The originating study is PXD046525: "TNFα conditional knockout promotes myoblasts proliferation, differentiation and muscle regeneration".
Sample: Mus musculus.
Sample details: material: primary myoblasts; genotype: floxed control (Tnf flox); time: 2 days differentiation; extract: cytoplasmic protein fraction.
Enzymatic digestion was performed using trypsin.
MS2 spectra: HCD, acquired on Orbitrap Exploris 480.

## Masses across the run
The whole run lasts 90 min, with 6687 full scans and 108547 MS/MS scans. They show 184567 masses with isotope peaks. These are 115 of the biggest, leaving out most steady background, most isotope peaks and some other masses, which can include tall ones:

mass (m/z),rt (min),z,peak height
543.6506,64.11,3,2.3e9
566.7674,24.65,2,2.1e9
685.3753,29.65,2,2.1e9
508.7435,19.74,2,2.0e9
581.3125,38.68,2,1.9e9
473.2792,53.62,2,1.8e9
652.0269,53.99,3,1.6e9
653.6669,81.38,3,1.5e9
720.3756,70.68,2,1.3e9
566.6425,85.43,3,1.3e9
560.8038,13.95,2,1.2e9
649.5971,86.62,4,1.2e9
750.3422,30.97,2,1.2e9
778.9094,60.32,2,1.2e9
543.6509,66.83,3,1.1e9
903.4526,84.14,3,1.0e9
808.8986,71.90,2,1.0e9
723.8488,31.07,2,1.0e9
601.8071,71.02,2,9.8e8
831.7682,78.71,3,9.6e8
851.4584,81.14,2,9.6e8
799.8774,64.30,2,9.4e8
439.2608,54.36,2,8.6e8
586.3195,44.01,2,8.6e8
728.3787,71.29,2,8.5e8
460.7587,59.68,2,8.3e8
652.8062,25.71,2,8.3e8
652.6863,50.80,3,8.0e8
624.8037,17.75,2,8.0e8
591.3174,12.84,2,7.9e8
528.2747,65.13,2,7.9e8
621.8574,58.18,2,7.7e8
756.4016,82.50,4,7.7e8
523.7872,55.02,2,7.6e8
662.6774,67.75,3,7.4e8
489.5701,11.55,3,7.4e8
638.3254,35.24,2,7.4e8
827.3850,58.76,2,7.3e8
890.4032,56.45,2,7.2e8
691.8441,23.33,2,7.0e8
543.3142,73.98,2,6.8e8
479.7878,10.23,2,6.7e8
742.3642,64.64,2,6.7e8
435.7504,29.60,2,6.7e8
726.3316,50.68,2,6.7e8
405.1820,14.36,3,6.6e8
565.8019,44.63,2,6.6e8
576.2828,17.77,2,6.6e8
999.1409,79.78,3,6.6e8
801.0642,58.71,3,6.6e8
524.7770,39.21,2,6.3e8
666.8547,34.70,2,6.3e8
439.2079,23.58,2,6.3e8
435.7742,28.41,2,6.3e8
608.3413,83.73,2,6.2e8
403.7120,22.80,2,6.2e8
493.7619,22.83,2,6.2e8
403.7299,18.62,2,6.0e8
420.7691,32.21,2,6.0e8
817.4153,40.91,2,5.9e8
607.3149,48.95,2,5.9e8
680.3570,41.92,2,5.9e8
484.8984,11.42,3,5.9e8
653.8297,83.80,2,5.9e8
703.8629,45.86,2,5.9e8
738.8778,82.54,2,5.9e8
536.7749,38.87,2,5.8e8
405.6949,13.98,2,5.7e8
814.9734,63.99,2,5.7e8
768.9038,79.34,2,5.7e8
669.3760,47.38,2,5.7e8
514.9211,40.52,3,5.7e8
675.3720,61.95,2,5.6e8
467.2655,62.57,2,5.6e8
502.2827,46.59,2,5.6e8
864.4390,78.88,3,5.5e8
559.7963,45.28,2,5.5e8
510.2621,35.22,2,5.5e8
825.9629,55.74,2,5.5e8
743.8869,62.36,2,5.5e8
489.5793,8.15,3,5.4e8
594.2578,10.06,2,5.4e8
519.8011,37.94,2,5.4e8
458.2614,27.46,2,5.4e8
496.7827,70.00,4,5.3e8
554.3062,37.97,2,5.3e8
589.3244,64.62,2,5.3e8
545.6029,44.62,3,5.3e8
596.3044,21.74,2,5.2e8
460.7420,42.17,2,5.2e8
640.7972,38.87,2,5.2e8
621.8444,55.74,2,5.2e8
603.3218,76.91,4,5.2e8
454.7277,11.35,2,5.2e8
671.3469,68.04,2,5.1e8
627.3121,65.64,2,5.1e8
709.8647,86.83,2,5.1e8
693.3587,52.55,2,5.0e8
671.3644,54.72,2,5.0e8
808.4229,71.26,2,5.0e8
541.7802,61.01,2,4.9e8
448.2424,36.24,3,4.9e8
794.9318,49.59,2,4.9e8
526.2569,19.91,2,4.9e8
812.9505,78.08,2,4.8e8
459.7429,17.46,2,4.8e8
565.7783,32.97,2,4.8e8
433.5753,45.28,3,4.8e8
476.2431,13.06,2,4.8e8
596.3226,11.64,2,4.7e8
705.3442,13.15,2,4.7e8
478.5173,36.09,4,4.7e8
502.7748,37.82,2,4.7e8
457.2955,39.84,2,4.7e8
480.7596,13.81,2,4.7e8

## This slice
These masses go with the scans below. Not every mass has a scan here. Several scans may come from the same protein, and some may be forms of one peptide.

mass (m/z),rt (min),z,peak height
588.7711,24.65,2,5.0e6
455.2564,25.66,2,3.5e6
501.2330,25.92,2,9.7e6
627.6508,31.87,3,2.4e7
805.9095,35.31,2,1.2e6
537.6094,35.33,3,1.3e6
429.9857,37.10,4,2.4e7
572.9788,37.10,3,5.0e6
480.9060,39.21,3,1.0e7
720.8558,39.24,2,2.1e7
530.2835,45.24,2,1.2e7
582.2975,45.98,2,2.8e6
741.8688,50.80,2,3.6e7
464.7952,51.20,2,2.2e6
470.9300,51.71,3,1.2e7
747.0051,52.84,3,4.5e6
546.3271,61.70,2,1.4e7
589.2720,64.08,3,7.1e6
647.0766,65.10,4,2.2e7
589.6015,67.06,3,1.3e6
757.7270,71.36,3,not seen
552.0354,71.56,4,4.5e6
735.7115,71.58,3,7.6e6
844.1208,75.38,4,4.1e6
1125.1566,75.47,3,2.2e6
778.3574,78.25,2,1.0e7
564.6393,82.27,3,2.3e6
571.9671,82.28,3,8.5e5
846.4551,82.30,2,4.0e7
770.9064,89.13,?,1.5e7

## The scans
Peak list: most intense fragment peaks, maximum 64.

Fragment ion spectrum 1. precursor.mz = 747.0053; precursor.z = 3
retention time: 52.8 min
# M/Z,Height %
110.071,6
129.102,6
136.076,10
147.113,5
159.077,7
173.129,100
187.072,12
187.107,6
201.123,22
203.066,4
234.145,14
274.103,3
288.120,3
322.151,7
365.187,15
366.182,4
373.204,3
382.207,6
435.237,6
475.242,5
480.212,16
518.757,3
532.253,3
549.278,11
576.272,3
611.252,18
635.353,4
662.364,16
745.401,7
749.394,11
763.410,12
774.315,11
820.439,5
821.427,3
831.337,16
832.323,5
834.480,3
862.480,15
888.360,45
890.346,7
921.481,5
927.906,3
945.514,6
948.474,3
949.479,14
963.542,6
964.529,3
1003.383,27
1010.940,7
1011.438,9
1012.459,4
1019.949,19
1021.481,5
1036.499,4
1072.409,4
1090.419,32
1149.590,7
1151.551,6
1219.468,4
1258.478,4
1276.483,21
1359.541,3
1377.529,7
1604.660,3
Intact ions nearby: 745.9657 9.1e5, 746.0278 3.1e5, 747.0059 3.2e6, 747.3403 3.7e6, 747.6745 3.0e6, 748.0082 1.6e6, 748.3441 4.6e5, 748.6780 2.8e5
Annotated peaks:
- y1 +K, 147.11
- y2 +S, 234.15
- y3 +M, 365.19
- y4 +D, 480.21
- y5 +M, 611.25
- y6 +Y, 774.32
- y7 +G, 831.34
- y8 +G, 888.36
- y9 +D, 1003.38
- y10 +S, 1090.42
- y11 +E, 1219.47
- y12 +G, 1276.48
- y13 +T, 1377.53
- y15 +NL, 1604.66
- y17^2 +HL, 927.91
- y19^2 +PS, 1019.95
- b2 +SL, 201.12
- b6, 635.35
- b7 +N, 749.39
- b8 +L, 862.48
- b11 +TGE, 1149.59
- y1-18, 129.10
- y10-18, 1072.41
- y12-18, 1258.48
- y19-18^2, 1010.94
- y19-17^2, 1011.44
- b9-18, 945.51
- a2, 173.13
- a8, 834.48
- TG internal, 159.08
- GE internal, 187.07
- SD internal, 203.07
- GES internal, 274.10
- TGE internal, 288.12
- PSH internal, 322.15
- LPSH internal, 435.24
- PSHLN internal, 549.28
- PSHLNL internal, 662.36
- immonium H, 110.07
- immonium Y, 136.08
Candidate: SLPSHLNLTGESDGGYMDMSK - almost certain, 99%
From: Platelet-derived growth factor receptor beta (Pdgfrb, P05622)

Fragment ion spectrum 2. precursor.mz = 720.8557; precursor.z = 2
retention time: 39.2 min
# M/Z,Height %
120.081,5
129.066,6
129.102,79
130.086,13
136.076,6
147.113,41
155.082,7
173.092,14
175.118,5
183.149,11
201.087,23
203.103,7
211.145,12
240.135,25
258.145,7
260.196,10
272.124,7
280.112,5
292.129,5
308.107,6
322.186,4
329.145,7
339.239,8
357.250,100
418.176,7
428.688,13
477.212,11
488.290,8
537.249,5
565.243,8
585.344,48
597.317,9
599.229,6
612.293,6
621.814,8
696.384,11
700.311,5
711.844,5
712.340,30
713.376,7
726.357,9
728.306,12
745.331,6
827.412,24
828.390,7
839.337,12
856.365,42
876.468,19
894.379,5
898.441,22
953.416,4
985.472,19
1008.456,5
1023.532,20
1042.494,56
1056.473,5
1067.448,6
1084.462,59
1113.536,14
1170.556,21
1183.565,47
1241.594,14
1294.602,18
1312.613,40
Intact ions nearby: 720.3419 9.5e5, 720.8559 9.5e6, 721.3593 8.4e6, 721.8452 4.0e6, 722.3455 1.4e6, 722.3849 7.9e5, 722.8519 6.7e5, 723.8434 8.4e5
Annotated peaks:
- y1 +K, 147.11
- y2 +L, 260.20
- y3 +P, 357.25
- y4 +M, 488.29
- y5 +P, 585.34
- y7 +YQ, 876.47
- y8 +F, 1023.53
- y9 +C(cam), 1183.57
- y10 +E, 1312.61
- b2 +KE, 258.15
- b3 +C(cam), 418.18
- b4 +F, 565.24
- b5 +Y, 728.31
- b6 +Q, 856.37
- b6^2, 428.69
- b7 +P, 953.42
- b7^2, 477.21
- b8 +M, 1084.46
- b10 +PL, 1294.60
- y1-18, 129.10
- y1-17, 130.09
- y3-18, 339.24
- b2-18, 240.14
- b6-17, 839.34
- a4, 537.25
- a5, 700.31
- prec-18^2, 711.84
- prec-17^2, 712.34
- PL-28 internal, 183.15
- PL internal, 211.15
- C(cam)F-28 internal, 280.11
- YQ internal, 292.13
- C(cam)F internal, 308.11
- C(cam)FYQ internal, 599.23
- immonium F, 120.08
- immonium Y, 136.08
Candidate: KEC(cam)FYQPMPLK - almost certain, 99%
From: Transmembrane emp24 domain-containing protein 5 (Tmed5, Q9CXE7)

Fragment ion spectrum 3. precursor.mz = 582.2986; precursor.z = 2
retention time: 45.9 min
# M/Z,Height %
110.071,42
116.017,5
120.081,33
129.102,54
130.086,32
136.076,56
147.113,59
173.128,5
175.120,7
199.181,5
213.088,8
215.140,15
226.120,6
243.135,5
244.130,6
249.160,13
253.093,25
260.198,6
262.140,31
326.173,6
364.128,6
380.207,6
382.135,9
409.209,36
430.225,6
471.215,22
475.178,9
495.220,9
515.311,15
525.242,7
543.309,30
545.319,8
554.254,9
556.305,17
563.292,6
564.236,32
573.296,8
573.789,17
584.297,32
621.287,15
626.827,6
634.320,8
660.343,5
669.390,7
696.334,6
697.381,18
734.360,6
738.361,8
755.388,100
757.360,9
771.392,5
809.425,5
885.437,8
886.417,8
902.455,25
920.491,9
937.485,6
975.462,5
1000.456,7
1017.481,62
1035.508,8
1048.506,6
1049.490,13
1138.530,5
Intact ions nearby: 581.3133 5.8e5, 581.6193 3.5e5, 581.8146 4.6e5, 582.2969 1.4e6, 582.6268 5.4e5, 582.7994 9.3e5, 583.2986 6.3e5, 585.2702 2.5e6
Annotated peaks:
- y1 +K, 147.11
- y2 +D, 262.14
- y3 +F, 409.21
- y5 +PD, 621.29
- b3 +RLC(cam), 430.23
- b4 +L, 543.31
- b6 +PD, 755.39
- b7 +F, 902.46
- b8 +D, 1017.48
- y1-18, 129.10
- y1-17, 130.09
- y2-18, 244.13
- b6-17, 738.36
- b7-17, 885.44
- b8-17, 1000.46
- a4, 515.31
- prec-18^2, 573.30
- prec-17^2, 573.79
- PD internal, 213.09
- LPD internal, 326.17
- immonium F, 120.08
Candidate: RLC(cam)LPDFDK - almost certain, 99%
From: Branched-chain-amino-acid aminotransferase, mitochondrial (Bcat2, O35855)

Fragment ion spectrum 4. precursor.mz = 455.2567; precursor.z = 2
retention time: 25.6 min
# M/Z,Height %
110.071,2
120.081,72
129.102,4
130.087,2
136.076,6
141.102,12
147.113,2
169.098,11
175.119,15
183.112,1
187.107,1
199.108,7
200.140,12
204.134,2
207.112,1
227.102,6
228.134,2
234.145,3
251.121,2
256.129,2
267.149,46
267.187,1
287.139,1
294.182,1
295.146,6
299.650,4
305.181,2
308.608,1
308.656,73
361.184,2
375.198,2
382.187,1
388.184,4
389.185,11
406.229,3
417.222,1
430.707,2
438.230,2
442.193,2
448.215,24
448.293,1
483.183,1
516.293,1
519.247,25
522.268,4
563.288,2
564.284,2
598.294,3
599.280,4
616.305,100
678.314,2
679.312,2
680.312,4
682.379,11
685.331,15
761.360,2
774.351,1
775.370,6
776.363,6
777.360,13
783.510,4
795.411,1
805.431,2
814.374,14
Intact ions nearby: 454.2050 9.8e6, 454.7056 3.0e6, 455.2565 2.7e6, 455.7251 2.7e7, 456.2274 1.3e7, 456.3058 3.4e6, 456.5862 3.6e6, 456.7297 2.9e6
Annotated peaks:
- y1 +K, 147.11
- y2 +S, 234.15
- y3 +A, 305.18
- y4 +T, 406.23
- y6 +YL, 682.38
- b2 +NL, 228.13
- y1-18, 129.10
- y1-17, 130.09
- a2, 200.14
- immonium Y, 136.08
Candidate: NLYLTASK - highly likely, 90%
From: Ras-related protein Rab-34 (Rab34, Q64008)

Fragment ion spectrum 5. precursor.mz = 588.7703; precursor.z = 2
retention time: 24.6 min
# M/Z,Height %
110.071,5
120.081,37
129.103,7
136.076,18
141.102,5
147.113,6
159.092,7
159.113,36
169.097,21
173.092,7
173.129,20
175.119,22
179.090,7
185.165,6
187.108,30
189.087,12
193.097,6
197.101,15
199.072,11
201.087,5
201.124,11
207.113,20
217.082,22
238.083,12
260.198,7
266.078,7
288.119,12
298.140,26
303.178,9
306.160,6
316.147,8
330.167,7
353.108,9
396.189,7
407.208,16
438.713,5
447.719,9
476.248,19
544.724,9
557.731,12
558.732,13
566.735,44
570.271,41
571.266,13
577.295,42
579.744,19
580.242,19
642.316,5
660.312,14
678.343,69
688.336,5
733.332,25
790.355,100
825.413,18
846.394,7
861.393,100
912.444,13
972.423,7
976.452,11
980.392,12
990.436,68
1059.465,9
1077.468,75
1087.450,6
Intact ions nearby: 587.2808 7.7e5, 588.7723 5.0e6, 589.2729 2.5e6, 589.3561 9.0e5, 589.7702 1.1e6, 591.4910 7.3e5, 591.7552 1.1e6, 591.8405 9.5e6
Annotated peaks:
- y1 +R, 175.12
- y2 +M, 306.16
- y3 +T, 407.21
- y4 +Y, 570.27
- y5 +Y, 733.33
- y6 +G, 790.36
- y7 +A, 861.39
- y8 +E, 990.44
- y9 +S, 1077.47
- b2 +VS, 187.11
- b3 +E, 316.15
- y8-18, 972.42
- y9-18, 1059.47
- b2-18, 169.10
- b3-18, 298.14
- a2, 159.11
- EA-28 internal, 173.09
- SE-28 internal, 189.09
- SE-18 internal, 199.07
- EA internal, 201.09
- SE internal, 217.08
- SEA internal, 288.12
- immonium Y, 136.08
Candidate: VSEAGYYTMR - almost certain, 99%
From: Platelet-derived growth factor receptor beta (Pdgfrb, P05622)

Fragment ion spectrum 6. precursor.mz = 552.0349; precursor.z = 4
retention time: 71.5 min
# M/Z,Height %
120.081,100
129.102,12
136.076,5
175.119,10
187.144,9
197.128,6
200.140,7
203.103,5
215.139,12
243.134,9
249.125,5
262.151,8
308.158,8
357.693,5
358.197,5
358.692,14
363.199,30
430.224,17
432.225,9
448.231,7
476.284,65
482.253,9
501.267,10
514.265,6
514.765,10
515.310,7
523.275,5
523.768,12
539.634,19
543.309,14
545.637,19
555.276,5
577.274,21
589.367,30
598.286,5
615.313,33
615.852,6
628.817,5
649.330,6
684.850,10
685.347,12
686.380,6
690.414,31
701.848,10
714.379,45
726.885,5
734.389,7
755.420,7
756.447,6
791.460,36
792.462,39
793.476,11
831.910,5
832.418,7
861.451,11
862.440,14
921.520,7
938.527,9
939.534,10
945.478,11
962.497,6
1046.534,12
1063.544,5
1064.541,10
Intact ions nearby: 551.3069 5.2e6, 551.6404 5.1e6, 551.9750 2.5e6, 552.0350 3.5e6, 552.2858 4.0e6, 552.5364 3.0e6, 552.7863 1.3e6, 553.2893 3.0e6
Annotated peaks:
- y1 +R, 175.12
- y3 +C(cam)I, 448.23
- y4 +E, 577.27
- y13^2, 831.91
- b3 +RLC(cam), 430.22
- b4 +L, 543.31
- b11^2, 701.85
- b10-17^2, 628.82
- a4, 515.31
- immonium F, 120.08
- y13^2 M+1, 832.42
Candidate: RLC(cam)LPDFDKQELLEC(cam)IR - highly likely, 90%
From: Branched-chain-amino-acid aminotransferase, mitochondrial (Bcat2, O35855)
Probable second peptide in the scan: KGTDVNVFTTILTSR [z=3] - y2 262.15, y3 363.20, y4 476.28, b5 501.27, y5 589.37, b6 615.31, y6 690.41, b7 714.38, y7 791.46, b8 861.45, y8 938.53, b9 962.50, b10 1063.54

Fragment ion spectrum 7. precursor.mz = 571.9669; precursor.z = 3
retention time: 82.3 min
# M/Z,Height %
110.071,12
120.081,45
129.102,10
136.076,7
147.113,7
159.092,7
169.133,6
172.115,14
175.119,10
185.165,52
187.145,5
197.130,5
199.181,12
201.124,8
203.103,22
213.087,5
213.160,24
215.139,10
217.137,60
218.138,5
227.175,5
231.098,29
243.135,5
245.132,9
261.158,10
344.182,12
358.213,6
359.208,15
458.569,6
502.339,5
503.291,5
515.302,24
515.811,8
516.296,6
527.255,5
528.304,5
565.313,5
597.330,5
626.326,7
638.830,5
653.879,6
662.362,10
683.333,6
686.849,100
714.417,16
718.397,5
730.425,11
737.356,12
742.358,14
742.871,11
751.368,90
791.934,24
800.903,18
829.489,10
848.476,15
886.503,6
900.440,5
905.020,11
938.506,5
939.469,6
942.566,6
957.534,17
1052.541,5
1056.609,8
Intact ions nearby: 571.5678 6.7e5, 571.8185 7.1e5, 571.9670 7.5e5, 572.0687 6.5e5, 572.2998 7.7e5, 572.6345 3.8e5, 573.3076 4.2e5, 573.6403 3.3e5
Annotated peaks:
- y1 +R, 175.12
- y6, 662.36
- y8 +YL, 938.51
- y12^2, 686.85
- y13^2 +E, 751.37
- y14^2 +V, 800.90
- b2 +LV, 213.16
- y13-18^2, 742.36
- a2, 185.17
- PV-28 internal, 169.13
- PV internal, 197.13
- VT internal, 201.12
- LF internal, 261.16
- immonium F, 120.08
- immonium Y, 136.08
Candidate: LVEPVTDYLFGVPSR plus a sodium ion in place of a proton (+21.982 Da), site not determined - highly likely, 90%
From: Platelet-derived growth factor receptor beta (Pdgfrb, P05622)

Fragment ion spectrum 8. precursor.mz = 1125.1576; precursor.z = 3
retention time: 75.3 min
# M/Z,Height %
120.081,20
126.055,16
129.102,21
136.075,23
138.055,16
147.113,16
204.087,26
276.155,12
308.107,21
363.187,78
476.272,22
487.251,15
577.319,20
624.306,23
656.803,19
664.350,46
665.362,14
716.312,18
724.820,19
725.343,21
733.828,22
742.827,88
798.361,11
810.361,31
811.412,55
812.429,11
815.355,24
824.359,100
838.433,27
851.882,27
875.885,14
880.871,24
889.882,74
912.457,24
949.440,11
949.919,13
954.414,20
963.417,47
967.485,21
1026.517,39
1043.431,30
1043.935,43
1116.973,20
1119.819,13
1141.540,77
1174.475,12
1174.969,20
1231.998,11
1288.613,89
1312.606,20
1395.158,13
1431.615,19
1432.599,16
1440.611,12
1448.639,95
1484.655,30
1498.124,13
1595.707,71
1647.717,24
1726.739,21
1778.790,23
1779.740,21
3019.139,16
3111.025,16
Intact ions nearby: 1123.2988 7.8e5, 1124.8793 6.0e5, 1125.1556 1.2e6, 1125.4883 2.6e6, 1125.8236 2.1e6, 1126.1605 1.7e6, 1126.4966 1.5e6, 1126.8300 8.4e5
Annotated peaks:
- y1 +K, 147.11
- y2 +E, 276.16
- y3 +S, 363.19
- y4 +I, 476.27
- y5 +T, 577.32
- y6 +S, 664.35
- y7 +F, 811.41
- y8 +T, 912.46
- y9 +N, 1026.52
- y10 +D, 1141.54
- y11 +F, 1288.61
- y12 +C(cam), 1448.64
- y12^2, 724.82
- y13 +F, 1595.71
- y13^2, 798.36
- y14 +M, 1726.74
- b5, 487.25
- b6 +H, 624.31
- b8 +TI, 838.43
- b9 +E, 967.49
- b12 +TED, 1312.61
- b12^2, 656.80
- b14 +GD, 1484.66
- b14^2, 742.83
- b15 +Y, 1647.72
- b15^2, 824.36
- b16^2 +M, 889.88
- b17^2 +F, 963.42
- b18^2 +C(cam), 1043.43
- b19^2 +F, 1116.97
- b20^2 +D, 1174.48
- y1-18, 129.10
- y12-17, 1431.62
- y12-17^2, 716.31
- b14-18^2, 733.83
- b15-18^2, 815.36
- b16-18^2, 880.87
- b17-18^2, 954.41
- b25-18^2, 1440.61
- FC(cam) internal, 308.11
- immonium F, 120.08
- immonium Y, 136.08
- b18^2 M+1, 1043.94
- b20^2 M+1, 1174.97
Candidate: KSDGVHTIETEDGDYMFC(cam)FDNTFSTISEK - almost certain, 99%
From: Transmembrane emp24 domain-containing protein 5 (Tmed5, Q9CXE7)

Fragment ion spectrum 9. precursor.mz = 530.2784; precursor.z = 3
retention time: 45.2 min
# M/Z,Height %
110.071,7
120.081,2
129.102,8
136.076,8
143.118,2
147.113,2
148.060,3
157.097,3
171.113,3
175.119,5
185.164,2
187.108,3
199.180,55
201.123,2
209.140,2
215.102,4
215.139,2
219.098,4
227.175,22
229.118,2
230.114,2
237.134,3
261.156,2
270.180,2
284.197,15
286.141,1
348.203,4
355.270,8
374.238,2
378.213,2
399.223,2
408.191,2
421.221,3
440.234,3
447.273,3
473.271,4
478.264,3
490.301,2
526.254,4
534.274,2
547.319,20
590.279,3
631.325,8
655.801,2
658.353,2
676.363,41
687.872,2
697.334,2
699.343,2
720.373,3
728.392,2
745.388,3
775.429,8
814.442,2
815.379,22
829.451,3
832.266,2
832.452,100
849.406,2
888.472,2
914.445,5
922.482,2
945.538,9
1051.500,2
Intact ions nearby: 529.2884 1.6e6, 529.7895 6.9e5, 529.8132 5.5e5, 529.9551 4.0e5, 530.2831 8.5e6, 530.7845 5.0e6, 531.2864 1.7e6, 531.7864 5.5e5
Annotated peaks:
- y1 +R, 175.12
- y3 +HQ, 440.23
- y6 +PYD, 815.38
- y6^2, 408.19
- y7 +V, 914.45
- y8 +H, 1051.50
- y8^2, 526.25
- y10^2 +PL, 631.33
- y10^3, 421.22
- y11^2 +I, 687.87
- y12^2 +D, 745.39
- b2 +VD, 215.10
- b12-17^2, 699.34
- a2, 187.11
- immonium H, 110.07
- immonium Y, 136.08
Candidate: VDIPLHVPYDHQR - almost certain, 99%
From: Platelet-derived growth factor receptor beta (Pdgfrb, P05622)
Probable second peptide in the scan: LLGVEGTTLR [z=2] - b2 227.18, b3 284.20, y4 490.30, y5 547.32, y6 676.36, y7 775.43, y8 832.45, y9 945.54

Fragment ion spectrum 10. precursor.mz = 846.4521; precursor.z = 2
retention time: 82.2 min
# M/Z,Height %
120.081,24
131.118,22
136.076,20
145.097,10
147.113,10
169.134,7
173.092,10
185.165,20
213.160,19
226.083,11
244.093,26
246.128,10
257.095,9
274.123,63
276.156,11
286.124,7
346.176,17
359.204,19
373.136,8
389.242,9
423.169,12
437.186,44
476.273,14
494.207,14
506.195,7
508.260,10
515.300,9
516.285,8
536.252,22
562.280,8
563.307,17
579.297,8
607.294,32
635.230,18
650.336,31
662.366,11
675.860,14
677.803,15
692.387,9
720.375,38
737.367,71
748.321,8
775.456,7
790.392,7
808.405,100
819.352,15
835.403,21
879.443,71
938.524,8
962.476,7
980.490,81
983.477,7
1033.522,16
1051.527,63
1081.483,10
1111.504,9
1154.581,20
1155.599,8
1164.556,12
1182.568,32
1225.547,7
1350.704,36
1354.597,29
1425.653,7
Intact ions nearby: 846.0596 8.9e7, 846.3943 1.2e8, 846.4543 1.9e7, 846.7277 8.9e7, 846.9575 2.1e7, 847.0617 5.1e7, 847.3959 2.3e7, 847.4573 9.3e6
Against scan 7, the neutral mass is about 21.99 Da lighter. The peaks in common include that scan's b2, y6 and y8. Moved by the same mass, divided by the ion's charge: that scan's y12^2 to 675.86.
Annotated peaks:
- y3 +PSR, 359.20
- y5 +GV, 515.30
- y6 +F, 662.37
- y7 +L, 775.46
- y8 +Y, 938.52
- y10 +TD, 1154.58
- y12 +PV, 1350.70
- y12^2, 675.86
- b2 +LV, 213.16
- a2, 185.17
- immonium F, 120.08
- immonium Y, 136.08
Candidate: LVEPVTDYLFGVPSR - almost certain, 99%
From: Platelet-derived growth factor receptor beta (Pdgfrb, P05622)

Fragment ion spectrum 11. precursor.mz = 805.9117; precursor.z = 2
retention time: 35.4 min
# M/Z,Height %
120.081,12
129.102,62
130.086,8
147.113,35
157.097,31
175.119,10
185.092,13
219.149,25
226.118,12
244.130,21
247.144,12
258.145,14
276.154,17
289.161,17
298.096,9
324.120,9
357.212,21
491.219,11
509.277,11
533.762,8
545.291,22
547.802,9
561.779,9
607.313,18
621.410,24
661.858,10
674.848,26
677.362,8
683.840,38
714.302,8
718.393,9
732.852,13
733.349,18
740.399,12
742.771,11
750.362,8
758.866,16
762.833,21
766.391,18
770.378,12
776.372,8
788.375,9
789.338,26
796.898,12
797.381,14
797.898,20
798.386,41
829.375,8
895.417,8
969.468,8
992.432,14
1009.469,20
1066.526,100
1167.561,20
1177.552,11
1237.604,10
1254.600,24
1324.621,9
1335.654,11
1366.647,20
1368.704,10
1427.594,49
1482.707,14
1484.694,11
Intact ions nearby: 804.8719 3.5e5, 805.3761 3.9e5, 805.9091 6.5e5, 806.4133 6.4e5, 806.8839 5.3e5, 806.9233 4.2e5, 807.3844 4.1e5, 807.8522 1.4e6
Annotated peaks:
- y1 +K, 147.11
- y2 +E, 276.15
- y5 +SLM, 607.31
- y6 +Y, 770.38
- y8 +AQ, 969.47
- y9 +P, 1066.53
- y9^2, 533.76
- y10 +T, 1167.56
- y11 +S, 1254.60
- y13 +DL, 1482.71
- b2 +KD, 244.13
- b3 +L, 357.21
- b5 +ST, 545.29
- b12, 1335.65
- b13^2 +E, 732.85
- y1-18, 129.10
- y1-17, 130.09
- y2-18, 258.15
- y13-17^2, 733.35
- b2-18, 226.12
- prec-18^2, 796.90
- prec-17^2, 797.38
Candidate: KDLSTPAQYSLMEK - almost certain, 99%
From: Ras-related protein Rab-34 (Rab34, Q64008)

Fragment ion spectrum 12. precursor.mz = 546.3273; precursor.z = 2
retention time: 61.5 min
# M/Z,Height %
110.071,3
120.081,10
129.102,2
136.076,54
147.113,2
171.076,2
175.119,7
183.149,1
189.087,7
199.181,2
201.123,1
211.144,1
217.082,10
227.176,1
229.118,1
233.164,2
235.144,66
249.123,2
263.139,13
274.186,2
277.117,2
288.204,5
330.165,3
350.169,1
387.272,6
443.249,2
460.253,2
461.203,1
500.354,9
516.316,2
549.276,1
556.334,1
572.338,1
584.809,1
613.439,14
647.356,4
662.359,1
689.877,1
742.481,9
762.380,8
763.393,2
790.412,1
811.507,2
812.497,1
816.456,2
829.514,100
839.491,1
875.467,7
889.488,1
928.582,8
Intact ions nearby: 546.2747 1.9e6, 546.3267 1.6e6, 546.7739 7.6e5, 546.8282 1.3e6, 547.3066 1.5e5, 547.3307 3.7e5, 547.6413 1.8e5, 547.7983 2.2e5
Annotated peaks:
- y1 +R, 175.12
- y2 +V, 274.19
- y3 +L, 387.27
- y4 +I, 500.35
- y5 +L, 613.44
- y6 +E, 742.48
- y7 +S, 829.51
- y8 +V, 928.58
- b2 +YV, 263.14
- b3 +S, 350.17
- y7-18, 811.51
- b4-18, 461.20
- a2, 235.14
- LI-28 internal, 199.18
- LI internal, 227.18
- SELI internal, 443.25
- immonium Y, 136.08
Candidate: YVSELILVR - almost certain, 99%
From: Platelet-derived growth factor receptor beta (Pdgfrb, P05622)
Probable second peptide in the scan: SELDMLDIR [z=2] - b2 217.08, y2 288.20, b3 330.17, y4 516.32, y5 647.36, y6 762.38, y7 875.47

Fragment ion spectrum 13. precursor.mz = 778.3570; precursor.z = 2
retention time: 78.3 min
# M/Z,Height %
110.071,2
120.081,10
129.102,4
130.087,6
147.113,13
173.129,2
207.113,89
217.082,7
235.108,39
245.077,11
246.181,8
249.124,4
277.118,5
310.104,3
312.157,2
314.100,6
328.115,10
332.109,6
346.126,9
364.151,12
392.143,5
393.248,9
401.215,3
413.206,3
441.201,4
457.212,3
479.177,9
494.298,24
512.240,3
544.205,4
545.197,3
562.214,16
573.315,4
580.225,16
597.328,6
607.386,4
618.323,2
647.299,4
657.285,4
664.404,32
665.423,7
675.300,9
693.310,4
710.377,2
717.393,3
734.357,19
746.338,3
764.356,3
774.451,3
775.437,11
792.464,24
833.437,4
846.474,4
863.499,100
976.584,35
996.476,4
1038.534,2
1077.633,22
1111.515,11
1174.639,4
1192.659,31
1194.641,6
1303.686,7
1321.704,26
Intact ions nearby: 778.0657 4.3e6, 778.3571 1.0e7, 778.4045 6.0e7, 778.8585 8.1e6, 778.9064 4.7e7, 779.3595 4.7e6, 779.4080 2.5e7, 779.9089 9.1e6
Annotated peaks:
- y1 +K, 147.11
- y6, 734.36
- y9 +DYV, 1111.52
- b2 +DE, 245.08
- b3 +S, 332.11
- y1-18, 129.10
- y1-17, 130.09
- b3-18, 314.10
- a2, 217.08
Candidate: DESIDYVPMLDMK - highly likely, 90%
From: Platelet-derived growth factor receptor beta (Pdgfrb, P05622)
Probable second peptide in the scan: SFEDTIAQGITFVK [z=2] - b2 235.11, y2 246.18, b3 364.15, y3 393.25, b4 479.18, y4 494.30, b5 580.23, y5 607.39, y6 664.40, b6 693.31, y7 792.46, y8 863.50, y9 976.58, y10 1077.63, y11 1192.66, y12 1321.70

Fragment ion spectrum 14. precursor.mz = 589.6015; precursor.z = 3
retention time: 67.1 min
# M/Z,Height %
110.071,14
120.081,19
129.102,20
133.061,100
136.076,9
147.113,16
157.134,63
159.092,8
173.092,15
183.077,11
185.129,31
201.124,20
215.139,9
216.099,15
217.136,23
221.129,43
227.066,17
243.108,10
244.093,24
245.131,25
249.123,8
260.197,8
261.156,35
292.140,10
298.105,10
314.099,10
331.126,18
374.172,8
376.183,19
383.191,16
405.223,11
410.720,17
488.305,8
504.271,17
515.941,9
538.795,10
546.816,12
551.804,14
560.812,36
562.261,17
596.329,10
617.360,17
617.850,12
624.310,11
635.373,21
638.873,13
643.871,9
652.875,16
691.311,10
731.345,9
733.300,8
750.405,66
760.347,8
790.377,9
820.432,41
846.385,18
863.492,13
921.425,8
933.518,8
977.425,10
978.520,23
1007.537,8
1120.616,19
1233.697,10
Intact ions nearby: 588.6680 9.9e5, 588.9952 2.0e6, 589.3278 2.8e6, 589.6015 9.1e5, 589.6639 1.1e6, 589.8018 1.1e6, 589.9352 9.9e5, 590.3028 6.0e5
Annotated peaks:
- y1 +K, 147.11
- y2 +N, 261.16
- y3 +N(deam), 376.18
- y4 +W, 562.26
- y5 +E, 691.31
- y6 +V, 790.38
- y7 +M, 921.43
- b2 +TF, 249.12
- b6, 733.30
- b7 +L, 846.39
- b8 +M, 977.43
- y1-18, 129.10
- a2, 221.13
- immonium H, 110.07
- immonium F, 120.08
- immonium W, 159.09
Candidate: TFTDHMLMVEWN(deam)NK - highly likely, 95%
From: Branched-chain-amino-acid aminotransferase, mitochondrial (Bcat2, O35855)

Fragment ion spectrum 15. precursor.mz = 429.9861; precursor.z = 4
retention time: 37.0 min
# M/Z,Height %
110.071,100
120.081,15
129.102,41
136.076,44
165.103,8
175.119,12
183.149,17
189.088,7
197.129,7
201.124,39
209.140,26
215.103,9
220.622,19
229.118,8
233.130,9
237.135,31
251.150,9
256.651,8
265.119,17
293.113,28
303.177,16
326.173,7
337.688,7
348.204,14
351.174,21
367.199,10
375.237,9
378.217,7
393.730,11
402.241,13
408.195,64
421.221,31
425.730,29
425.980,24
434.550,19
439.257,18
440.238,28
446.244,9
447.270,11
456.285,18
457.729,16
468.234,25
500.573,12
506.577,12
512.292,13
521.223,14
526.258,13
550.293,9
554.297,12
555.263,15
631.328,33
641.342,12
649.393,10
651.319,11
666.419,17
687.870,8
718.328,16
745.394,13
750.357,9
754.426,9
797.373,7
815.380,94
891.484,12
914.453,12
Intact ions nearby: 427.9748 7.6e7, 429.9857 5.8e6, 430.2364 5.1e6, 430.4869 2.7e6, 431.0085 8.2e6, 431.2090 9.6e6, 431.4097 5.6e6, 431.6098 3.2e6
Compared with scan 9, this peptide measures about 128.10 Da heavier. Shared peaks include scan 9's y3, y6, y6^2, y7, y8^2, y10^2, y10^3 and y11^2.
Annotated peaks:
- y1 +R, 175.12
- y2 +Q, 303.18
- y3 +H, 440.24
- y3^2, 220.62
- y4 +D, 555.26
- y5 +Y, 718.33
- y6 +P, 815.38
- y6^2, 408.20
- y7 +V, 914.45
- y7^2, 457.73
- y8^2 +H, 526.26
- y8^3, 351.17
- y10^2 +PL, 631.33
- y10^3, 421.22
- y11^2 +I, 687.87
- b4, 456.29
- b6 +PL, 666.42
- b7^2 +H, 402.24
- y6-18, 797.37
- b3-17, 326.17
- b4-17, 439.26
- b6-17, 649.39
- b7-17^2, 393.73
- prec-17^4, 425.73
- VP internal, 197.13
- DI-28 internal, 201.12
- HV-28 internal, 209.14
- VD internal, 215.10
- DI internal, 229.12
- HV internal, 237.14
- LH internal, 251.15
- PLH internal, 348.20
- PLHV internal, 447.27
- immonium H, 110.07
- immonium Y, 136.08
- prec-17^4 M+1, 425.98
Candidate: KVDIPLHVPYDHQR - almost certain, 99%
From: Platelet-derived growth factor receptor beta (Pdgfrb, P05622)

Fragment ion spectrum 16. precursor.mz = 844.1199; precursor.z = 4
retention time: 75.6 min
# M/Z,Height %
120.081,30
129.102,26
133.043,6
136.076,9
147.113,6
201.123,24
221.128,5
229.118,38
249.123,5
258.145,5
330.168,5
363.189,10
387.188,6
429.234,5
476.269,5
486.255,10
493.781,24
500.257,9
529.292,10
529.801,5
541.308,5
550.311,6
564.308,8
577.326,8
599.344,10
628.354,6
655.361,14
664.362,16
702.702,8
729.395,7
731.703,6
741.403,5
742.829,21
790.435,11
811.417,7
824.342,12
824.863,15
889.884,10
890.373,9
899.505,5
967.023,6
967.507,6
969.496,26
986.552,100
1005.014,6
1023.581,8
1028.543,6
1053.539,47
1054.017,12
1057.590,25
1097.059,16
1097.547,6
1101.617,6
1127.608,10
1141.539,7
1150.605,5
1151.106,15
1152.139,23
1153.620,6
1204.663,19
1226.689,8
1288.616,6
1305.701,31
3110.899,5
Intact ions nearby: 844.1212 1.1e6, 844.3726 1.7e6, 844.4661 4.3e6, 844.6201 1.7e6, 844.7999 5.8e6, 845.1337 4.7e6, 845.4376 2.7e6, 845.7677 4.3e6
The same neutral mass as scan 8, at another charge and at about the same time. Shared peaks include that scan's y1, y3, y4, y5, y6, y7, y10 and y11.
Annotated peaks:
- y1 +K, 147.11
- y3 +SE, 363.19
- y4 +I, 476.27
- y5 +T, 577.33
- y6 +S, 664.36
- y7 +F, 811.42
- y10 +DNT, 1141.54
- y11 +F, 1288.62
- b14^2, 742.83
- b16^2 +YM, 889.88
- y1-18, 129.10
- y2-18, 258.15
- immonium F, 120.08
- immonium C(cam), 133.04
- immonium Y, 136.08
Candidate: KSDGVHTIETEDGDYMFC(cam)FDNTFSTISEK - highly likely, 90%
From: Transmembrane emp24 domain-containing protein 5 (Tmed5, Q9CXE7)
Probable second peptide in the scan: VETGVLKPGM(ox)VVTFAPVNVTTEVK [z=3] - b2 229.12, b3 330.17, b4 387.19, b5 486.26, b6 599.34, y7 790.44, y9 986.55, b10 1028.54, y10 1057.59, y11 1204.66, b12 1226.69, y12 1305.70

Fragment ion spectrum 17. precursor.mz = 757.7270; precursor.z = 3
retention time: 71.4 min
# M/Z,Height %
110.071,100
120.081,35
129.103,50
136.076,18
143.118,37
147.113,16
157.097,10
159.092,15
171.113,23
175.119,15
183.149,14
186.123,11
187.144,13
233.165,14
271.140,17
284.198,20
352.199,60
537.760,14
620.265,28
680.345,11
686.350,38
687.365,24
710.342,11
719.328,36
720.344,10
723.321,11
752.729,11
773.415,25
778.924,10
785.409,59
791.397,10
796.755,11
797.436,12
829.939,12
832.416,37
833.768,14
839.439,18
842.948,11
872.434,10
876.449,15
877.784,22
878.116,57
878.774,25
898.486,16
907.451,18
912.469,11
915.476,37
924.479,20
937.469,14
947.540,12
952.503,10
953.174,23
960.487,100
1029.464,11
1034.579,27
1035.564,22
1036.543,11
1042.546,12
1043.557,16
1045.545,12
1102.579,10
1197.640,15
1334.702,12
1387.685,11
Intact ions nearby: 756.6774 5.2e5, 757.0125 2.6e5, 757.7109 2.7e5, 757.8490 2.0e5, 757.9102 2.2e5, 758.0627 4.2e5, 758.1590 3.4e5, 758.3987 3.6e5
Annotated peaks:
- y1 +K, 147.11
- y8, 947.54
- y9 +S, 1034.58
- y10 +Y, 1197.64
- y11 +H, 1334.70
- y15^2, 876.45
- y17^2 +PA, 960.49
- y18^3 +H, 686.35
- b3 +TLH, 352.20
- b9, 937.47
- b10^2 +H, 537.76
- y1-18, 129.10
- b13-18^2, 710.34
- a2, 187.14
- immonium H, 110.07
- immonium F, 120.08
- immonium Y, 136.08
Candidate: TLHPAC(cam)SGLHYSLQLFEGLK - highly likely, 90%
From: Branched-chain-amino-acid aminotransferase, mitochondrial (Bcat2, O35855)

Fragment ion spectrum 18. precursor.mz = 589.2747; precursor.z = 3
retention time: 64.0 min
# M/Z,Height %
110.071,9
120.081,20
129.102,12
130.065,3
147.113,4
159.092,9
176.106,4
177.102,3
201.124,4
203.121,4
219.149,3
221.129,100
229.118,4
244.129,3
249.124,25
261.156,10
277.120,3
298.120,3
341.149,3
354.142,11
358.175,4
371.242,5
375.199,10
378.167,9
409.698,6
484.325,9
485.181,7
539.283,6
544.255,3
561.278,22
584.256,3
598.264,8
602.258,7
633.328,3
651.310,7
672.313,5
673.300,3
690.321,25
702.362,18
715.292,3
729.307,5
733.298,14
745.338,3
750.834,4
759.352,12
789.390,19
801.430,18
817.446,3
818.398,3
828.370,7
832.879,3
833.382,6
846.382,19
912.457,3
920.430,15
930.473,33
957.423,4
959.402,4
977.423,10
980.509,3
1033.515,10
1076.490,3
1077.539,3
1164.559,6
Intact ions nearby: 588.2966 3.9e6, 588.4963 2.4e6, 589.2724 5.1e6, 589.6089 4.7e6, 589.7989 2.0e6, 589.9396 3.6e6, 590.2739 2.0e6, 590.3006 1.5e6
Compared with scan 14, this peptide measures about 0.98 Da lighter. The peaks in common include that scan's b2, b6, b7, b8, y1 and y2. Shifted by that mass: that scan's y3 to 375.20, y4 to 561.28, y5 to 690.32, y6 to 789.39, y7 to 920.43.
Annotated peaks:
- y1 +K, 147.11
- y2 +N, 261.16
- y3 +N, 375.20
- y4 +W, 561.28
- y5 +E, 690.32
- y6 +V, 789.39
- y7 +M, 920.43
- y8 +L, 1033.52
- y9 +M, 1164.56
- y10^2 +H, 651.31
- y12^2 +TD, 759.35
- y13^2 +F, 832.88
- b2 +TF, 249.12
- b5 +TDH, 602.26
- b6 +M, 733.30
- b7 +L, 846.38
- b8 +M, 977.42
- b9 +V, 1076.49
- y1-18, 129.10
- y2-17, 244.13
- y3-17, 358.18
- y4-17, 544.26
- y5-18, 672.31
- y5-17, 673.30
- y12-17^2, 750.83
- b6-18, 715.29
- b7-18, 828.37
- a2, 221.13
- VE-28 internal, 201.12
- VE internal, 229.12
- TDH internal, 354.14
- TDHM internal, 485.18
- immonium H, 110.07
- immonium F, 120.08
- immonium W, 159.09
- y13^2 M+1, 833.38
Candidate: TFTDHMLMVEWNNK - almost certain, 99%
From: Branched-chain-amino-acid aminotransferase, mitochondrial (Bcat2, O35855)

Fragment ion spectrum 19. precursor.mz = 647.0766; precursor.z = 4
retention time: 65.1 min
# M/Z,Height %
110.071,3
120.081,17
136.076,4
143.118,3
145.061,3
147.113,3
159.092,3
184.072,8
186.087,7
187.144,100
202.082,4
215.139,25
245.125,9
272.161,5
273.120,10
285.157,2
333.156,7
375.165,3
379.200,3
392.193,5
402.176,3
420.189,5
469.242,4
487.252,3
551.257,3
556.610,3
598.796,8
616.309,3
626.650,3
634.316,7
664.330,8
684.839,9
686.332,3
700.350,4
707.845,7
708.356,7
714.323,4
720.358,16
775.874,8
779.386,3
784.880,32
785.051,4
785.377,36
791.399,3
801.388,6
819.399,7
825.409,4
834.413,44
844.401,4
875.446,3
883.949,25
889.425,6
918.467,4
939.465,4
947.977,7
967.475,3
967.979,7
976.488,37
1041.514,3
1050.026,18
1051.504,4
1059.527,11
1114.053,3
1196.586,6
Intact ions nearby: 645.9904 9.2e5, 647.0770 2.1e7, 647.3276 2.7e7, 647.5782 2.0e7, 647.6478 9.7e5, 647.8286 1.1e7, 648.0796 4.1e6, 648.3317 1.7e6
Annotated peaks:
- y1 +K, 147.11
- y3 +TM, 379.20
- y8, 889.43
- y10 +GL, 1059.53
- y11 +H, 1196.59
- y11^2, 598.80
- y13^2 +TA, 684.84
- y14^2 +A, 720.36
- y15^2 +E, 784.88
- y16^2 +V, 834.41
- y16^3, 556.61
- y17^2 +V, 883.95
- y18^2 +Q, 947.98
- y19^2 +G, 976.49
- y20^2 +F, 1050.03
- y20^3, 700.35
- y22^2 +GA, 1114.05
- b2 +TL, 215.14
- b3 +G, 272.16
- b6 +SGA, 487.25
- b7 +F, 634.32
- b9 +GQ, 819.40
- b10 +V, 918.47
- y10-18, 1041.51
- y15-18^2, 775.87
- y16-18^2, 825.41
- y18-17^2, 939.47
- y19-18^2, 967.48
- y19-17^2, 967.98
- b6-18, 469.24
- b7-18, 616.31
- b9-18, 801.39
- a2, 187.14
- GS internal, 145.06
- GSG-18 internal, 184.07
- GQ internal, 186.09
- GSG internal, 202.08
- GSGA internal, 273.12
- GQV internal, 285.16
- FGQ internal, 333.16
- immonium H, 110.07
- immonium F, 120.08
- y15^2 M+1, 785.38
Candidate: TLGSGAFGQVVEATAHGLSHSQATMK - almost certain, 99%
From: Platelet-derived growth factor receptor beta (Pdgfrb, P05622)

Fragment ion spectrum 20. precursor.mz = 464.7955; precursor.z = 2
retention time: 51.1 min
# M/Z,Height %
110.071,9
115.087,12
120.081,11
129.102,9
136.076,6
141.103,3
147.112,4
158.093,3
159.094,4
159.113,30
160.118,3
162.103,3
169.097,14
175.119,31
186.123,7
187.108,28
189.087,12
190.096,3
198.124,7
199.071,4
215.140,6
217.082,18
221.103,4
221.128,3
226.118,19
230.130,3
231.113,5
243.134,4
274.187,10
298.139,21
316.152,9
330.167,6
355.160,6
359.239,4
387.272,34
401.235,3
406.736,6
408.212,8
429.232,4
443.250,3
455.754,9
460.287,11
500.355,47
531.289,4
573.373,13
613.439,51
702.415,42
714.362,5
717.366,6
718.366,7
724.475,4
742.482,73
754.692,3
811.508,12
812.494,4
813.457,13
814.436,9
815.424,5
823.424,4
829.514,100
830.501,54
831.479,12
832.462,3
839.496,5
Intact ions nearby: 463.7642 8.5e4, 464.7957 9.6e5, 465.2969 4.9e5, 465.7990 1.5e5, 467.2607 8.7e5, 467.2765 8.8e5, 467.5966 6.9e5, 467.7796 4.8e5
Relative to scan 12, this peptide measures about 163.06 Da lighter. Recurring here: scan 12's y1, y2, y3, y4, y5, y6 and y7. Shifted by that mass: that scan's b3 to 187.11 (b2 here).
Annotated peaks:
- y1 +R, 175.12
- y2 +V, 274.19
- y3 +L, 387.27
- y4 +I, 500.36
- y5 +L, 613.44
- y6 +E, 742.48
- y7 +S, 829.51
- b2 +VS, 187.11
- b3 +E, 316.15
- b4 +L, 429.23
- y1-17, 158.09
- y6-18, 724.48
- y7-18, 811.51
- y7-17, 812.49
- b2-18, 169.10
- b3-18, 298.14
- a2, 159.11
- SE-28 internal, 189.09
- SE-18 internal, 199.07
- EL-28 internal, 215.14
- SE internal, 217.08
- EL internal, 243.13
- SEL internal, 330.17
- SELI internal, 443.25
- a2 M+1, 160.12
Candidate: VSELILVR - almost certain, 99%
From: Platelet-derived growth factor receptor beta (Pdgfrb, P05622)

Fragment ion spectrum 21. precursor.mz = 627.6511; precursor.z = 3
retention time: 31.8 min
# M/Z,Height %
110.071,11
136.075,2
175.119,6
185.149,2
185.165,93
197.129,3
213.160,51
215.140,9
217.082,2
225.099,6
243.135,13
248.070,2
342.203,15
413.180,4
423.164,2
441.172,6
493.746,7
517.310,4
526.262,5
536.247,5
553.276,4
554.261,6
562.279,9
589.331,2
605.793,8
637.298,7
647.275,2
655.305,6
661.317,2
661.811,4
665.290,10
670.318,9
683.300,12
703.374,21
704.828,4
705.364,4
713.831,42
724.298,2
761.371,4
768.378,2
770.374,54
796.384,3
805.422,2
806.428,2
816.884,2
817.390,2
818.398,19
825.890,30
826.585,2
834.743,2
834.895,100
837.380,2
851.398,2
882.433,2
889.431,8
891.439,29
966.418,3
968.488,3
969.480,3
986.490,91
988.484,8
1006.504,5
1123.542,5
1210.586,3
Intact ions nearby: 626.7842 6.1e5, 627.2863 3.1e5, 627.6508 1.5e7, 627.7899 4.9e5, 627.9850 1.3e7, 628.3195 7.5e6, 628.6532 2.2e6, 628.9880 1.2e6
Annotated peaks:
- y1 +R, 175.12
- y4 +QTI, 517.31
- y6 +GE, 703.37
- y7 +N(deam), 818.40
- y8 +A, 889.43
- y9 +P, 986.49
- y9^2, 493.75
- y10 +H, 1123.54
- y10^2, 562.28
- y11 +S, 1210.59
- y11^2, 605.79
- y12^2 +E, 670.32
- y13^2 +S, 713.83
- y14^2 +L, 770.37
- y15^2 +E, 834.90
- y16^2 +L, 891.44
- b2 +VL, 213.16
- b3 +E, 342.20
- y9-18, 968.49
- y10-18^2, 553.28
- y12-18^2, 661.32
- y13-18^2, 704.83
- y14-18^2, 761.37
- y15-18^2, 825.89
- y16-18^2, 882.43
- a2, 185.17
- TI-18 internal, 197.13
- TI internal, 215.14
- SE internal, 217.08
- SH internal, 225.10
- LE internal, 243.14
- SESH internal, 441.17
- immonium H, 110.07
Candidate: VLELSESHPAN(deam)GEQTIR - almost certain, 99%
From: Platelet-derived growth factor receptor beta (Pdgfrb, P05622)

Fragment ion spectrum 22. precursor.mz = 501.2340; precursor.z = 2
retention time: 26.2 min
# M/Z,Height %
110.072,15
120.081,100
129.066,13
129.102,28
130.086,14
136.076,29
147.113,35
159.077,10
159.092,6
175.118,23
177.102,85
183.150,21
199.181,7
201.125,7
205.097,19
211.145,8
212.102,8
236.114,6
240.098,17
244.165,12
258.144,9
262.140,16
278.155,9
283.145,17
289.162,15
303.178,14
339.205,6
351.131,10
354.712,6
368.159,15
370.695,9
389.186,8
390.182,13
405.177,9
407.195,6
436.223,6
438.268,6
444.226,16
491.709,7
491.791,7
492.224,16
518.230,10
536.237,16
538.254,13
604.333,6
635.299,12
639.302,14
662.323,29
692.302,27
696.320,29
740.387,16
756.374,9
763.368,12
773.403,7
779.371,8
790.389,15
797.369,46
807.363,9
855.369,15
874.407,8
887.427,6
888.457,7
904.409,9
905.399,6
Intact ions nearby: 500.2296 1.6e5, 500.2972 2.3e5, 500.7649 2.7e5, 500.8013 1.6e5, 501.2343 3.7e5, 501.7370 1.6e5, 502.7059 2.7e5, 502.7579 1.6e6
Annotated peaks:
- y1 +K, 147.11
- y2 +D, 262.14
- y4 +FE, 538.25
- y5 +T, 639.30
- y6 +G, 696.32
- y7 +T, 797.37
- b2 +GF, 205.10
- y1-18, 129.10
- y1-17, 130.09
- y7-18^2, 390.18
- a2, 177.10
- prec-18^2, 492.22
- TG internal, 159.08
- FTGT internal, 407.20
- immonium F, 120.08
Candidate: GFTGTFEDK - almost certain, 99%
From: Platelet-derived growth factor receptor beta (Pdgfrb, P05622)

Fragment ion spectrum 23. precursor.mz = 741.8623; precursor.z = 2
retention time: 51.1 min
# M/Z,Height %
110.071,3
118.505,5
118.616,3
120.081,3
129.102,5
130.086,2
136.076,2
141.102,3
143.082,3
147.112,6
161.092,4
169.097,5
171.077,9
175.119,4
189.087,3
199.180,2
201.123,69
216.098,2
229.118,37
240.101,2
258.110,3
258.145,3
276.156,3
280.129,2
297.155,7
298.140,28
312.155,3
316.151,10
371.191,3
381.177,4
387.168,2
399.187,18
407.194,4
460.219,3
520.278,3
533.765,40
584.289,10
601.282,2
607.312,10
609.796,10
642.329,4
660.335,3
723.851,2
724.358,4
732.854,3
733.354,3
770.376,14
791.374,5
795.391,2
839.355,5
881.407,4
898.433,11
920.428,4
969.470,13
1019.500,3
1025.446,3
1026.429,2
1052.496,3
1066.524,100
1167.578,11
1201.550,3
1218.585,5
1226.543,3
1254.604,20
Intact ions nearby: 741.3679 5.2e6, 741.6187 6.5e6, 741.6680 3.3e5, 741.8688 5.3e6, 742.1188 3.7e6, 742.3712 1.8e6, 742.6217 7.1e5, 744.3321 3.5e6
Compared with scan 11, this peptide measures about 128.10 Da lighter. Recurring here: scan 11's y2, y5, y6, y8, y9, y9^2, y10 and y11. Shifted by that mass: that scan's b3 to 229.12 (b2 here).
Annotated peaks:
- y1 +K, 147.11
- y2 +E, 276.16
- y3 +M, 407.19
- y4 +L, 520.28
- y5 +S, 607.31
- y6 +Y, 770.38
- y7 +Q, 898.43
- y8 +A, 969.47
- y9 +P, 1066.52
- y9^2, 533.77
- y10 +T, 1167.58
- y10^2, 584.29
- y11 +S, 1254.60
- b2 +DL, 229.12
- b3 +S, 316.15
- y1-18, 129.10
- y1-17, 130.09
- y2-18, 258.15
- y7-17, 881.41
- b3-18, 298.14
- b4-18, 399.19
- a2, 201.12
- prec-18^2, 732.85
- prec-17^2, 733.35
- PA-28 internal, 141.10
- ST-28 internal, 161.09
- PA internal, 169.10
- ST-18 internal, 171.08
- ST internal, 189.09
- PAQ internal, 297.16
- PAQY internal, 460.22
- PAQYSL internal, 660.34
- immonium Y, 136.08
Candidate: DLSTPAQYSLMEK - almost certain, 99%
From: Ras-related protein Rab-34 (Rab34, Q64008)

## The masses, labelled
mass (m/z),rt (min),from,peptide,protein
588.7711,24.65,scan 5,VSEAGYYTMR,Pdgfrb
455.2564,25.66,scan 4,NLYLTASK,Rab34
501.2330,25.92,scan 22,GFTGTFEDK,Pdgfrb
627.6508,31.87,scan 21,VLELSESHPAN(deam)GEQTIR,Pdgfrb
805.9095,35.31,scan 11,KDLSTPAQYSLMEK,Rab34
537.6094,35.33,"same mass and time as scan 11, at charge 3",KDLSTPAQYSLMEK,Rab34
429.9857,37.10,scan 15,KVDIPLHVPYDHQR,Pdgfrb
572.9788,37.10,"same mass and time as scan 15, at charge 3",KVDIPLHVPYDHQR,Pdgfrb
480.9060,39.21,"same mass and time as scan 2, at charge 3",KEC(cam)FYQPMPLK,Tmed5
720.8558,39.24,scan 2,KEC(cam)FYQPMPLK,Tmed5
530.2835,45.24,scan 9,VDIPLHVPYDHQR,Pdgfrb
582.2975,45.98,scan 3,RLC(cam)LPDFDK,Bcat2
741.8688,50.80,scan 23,DLSTPAQYSLMEK,Rab34
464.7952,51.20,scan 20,VSELILVR,Pdgfrb
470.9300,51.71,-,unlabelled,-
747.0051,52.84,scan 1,SLPSHLNLTGESDGGYMDMSK,Pdgfrb
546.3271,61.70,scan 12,YVSELILVR,Pdgfrb
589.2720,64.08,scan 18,TFTDHMLMVEWNNK,Bcat2
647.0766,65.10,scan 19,TLGSGAFGQVVEATAHGLSHSQATMK,Pdgfrb
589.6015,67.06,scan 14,TFTDHMLMVEWN(deam)NK,Bcat2
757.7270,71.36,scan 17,TLHPAC(cam)SGLHYSLQLFEGLK,Bcat2
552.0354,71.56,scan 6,RLC(cam)LPDFDKQELLEC(cam)IR,Bcat2
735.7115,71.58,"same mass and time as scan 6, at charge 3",RLC(cam)LPDFDKQELLEC(cam)IR,Bcat2
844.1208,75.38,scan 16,KSDGVHTIETEDGDYMFC(cam)FDNTFSTISEK,Tmed5
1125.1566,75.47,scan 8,KSDGVHTIETEDGDYMFC(cam)FDNTFSTISEK,Tmed5
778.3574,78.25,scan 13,DESIDYVPMLDMK,Pdgfrb
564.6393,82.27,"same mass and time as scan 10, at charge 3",LVEPVTDYLFGVPSR,Pdgfrb
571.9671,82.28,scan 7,"LVEPVTDYLFGVPSR and a sodium ion in place of a proton (+21.982 Da), position not fixed by the fragments",Pdgfrb
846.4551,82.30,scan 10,LVEPVTDYLFGVPSR,Pdgfrb
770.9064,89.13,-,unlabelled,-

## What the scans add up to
- Scans 1, 5, 7, 9, 10, 12, 13, 15, 19, 20, 21 and 22: 11 peptides of Platelet-derived growth factor receptor beta (Pdgfrb, P05622). These scans cover residues 163-185, 256-270, 376-384, 387-396, 418-434, 604-629 and 724-757 of its 1098 residues.
- Scans 2, 8 and 16: 2 peptides of Transmembrane emp24 domain-containing protein 5 (Tmed5, Q9CXE7). These scans cover residues 45-55 and 90-118 of its 229 residues.
- Scans 3, 6, 14, 17 and 18: 4 peptides of Branched-chain-amino-acid aminotransferase, mitochondrial (Bcat2, O35855). These scans cover residues 60-73, 88-107 and 134-150 of its 393 residues.
- Scans 4, 11 and 23: 3 peptides of Ras-related protein Rab-34 (Rab34, Q64008). These scans cover residues 168-181 and 245-252 of its 259 residues.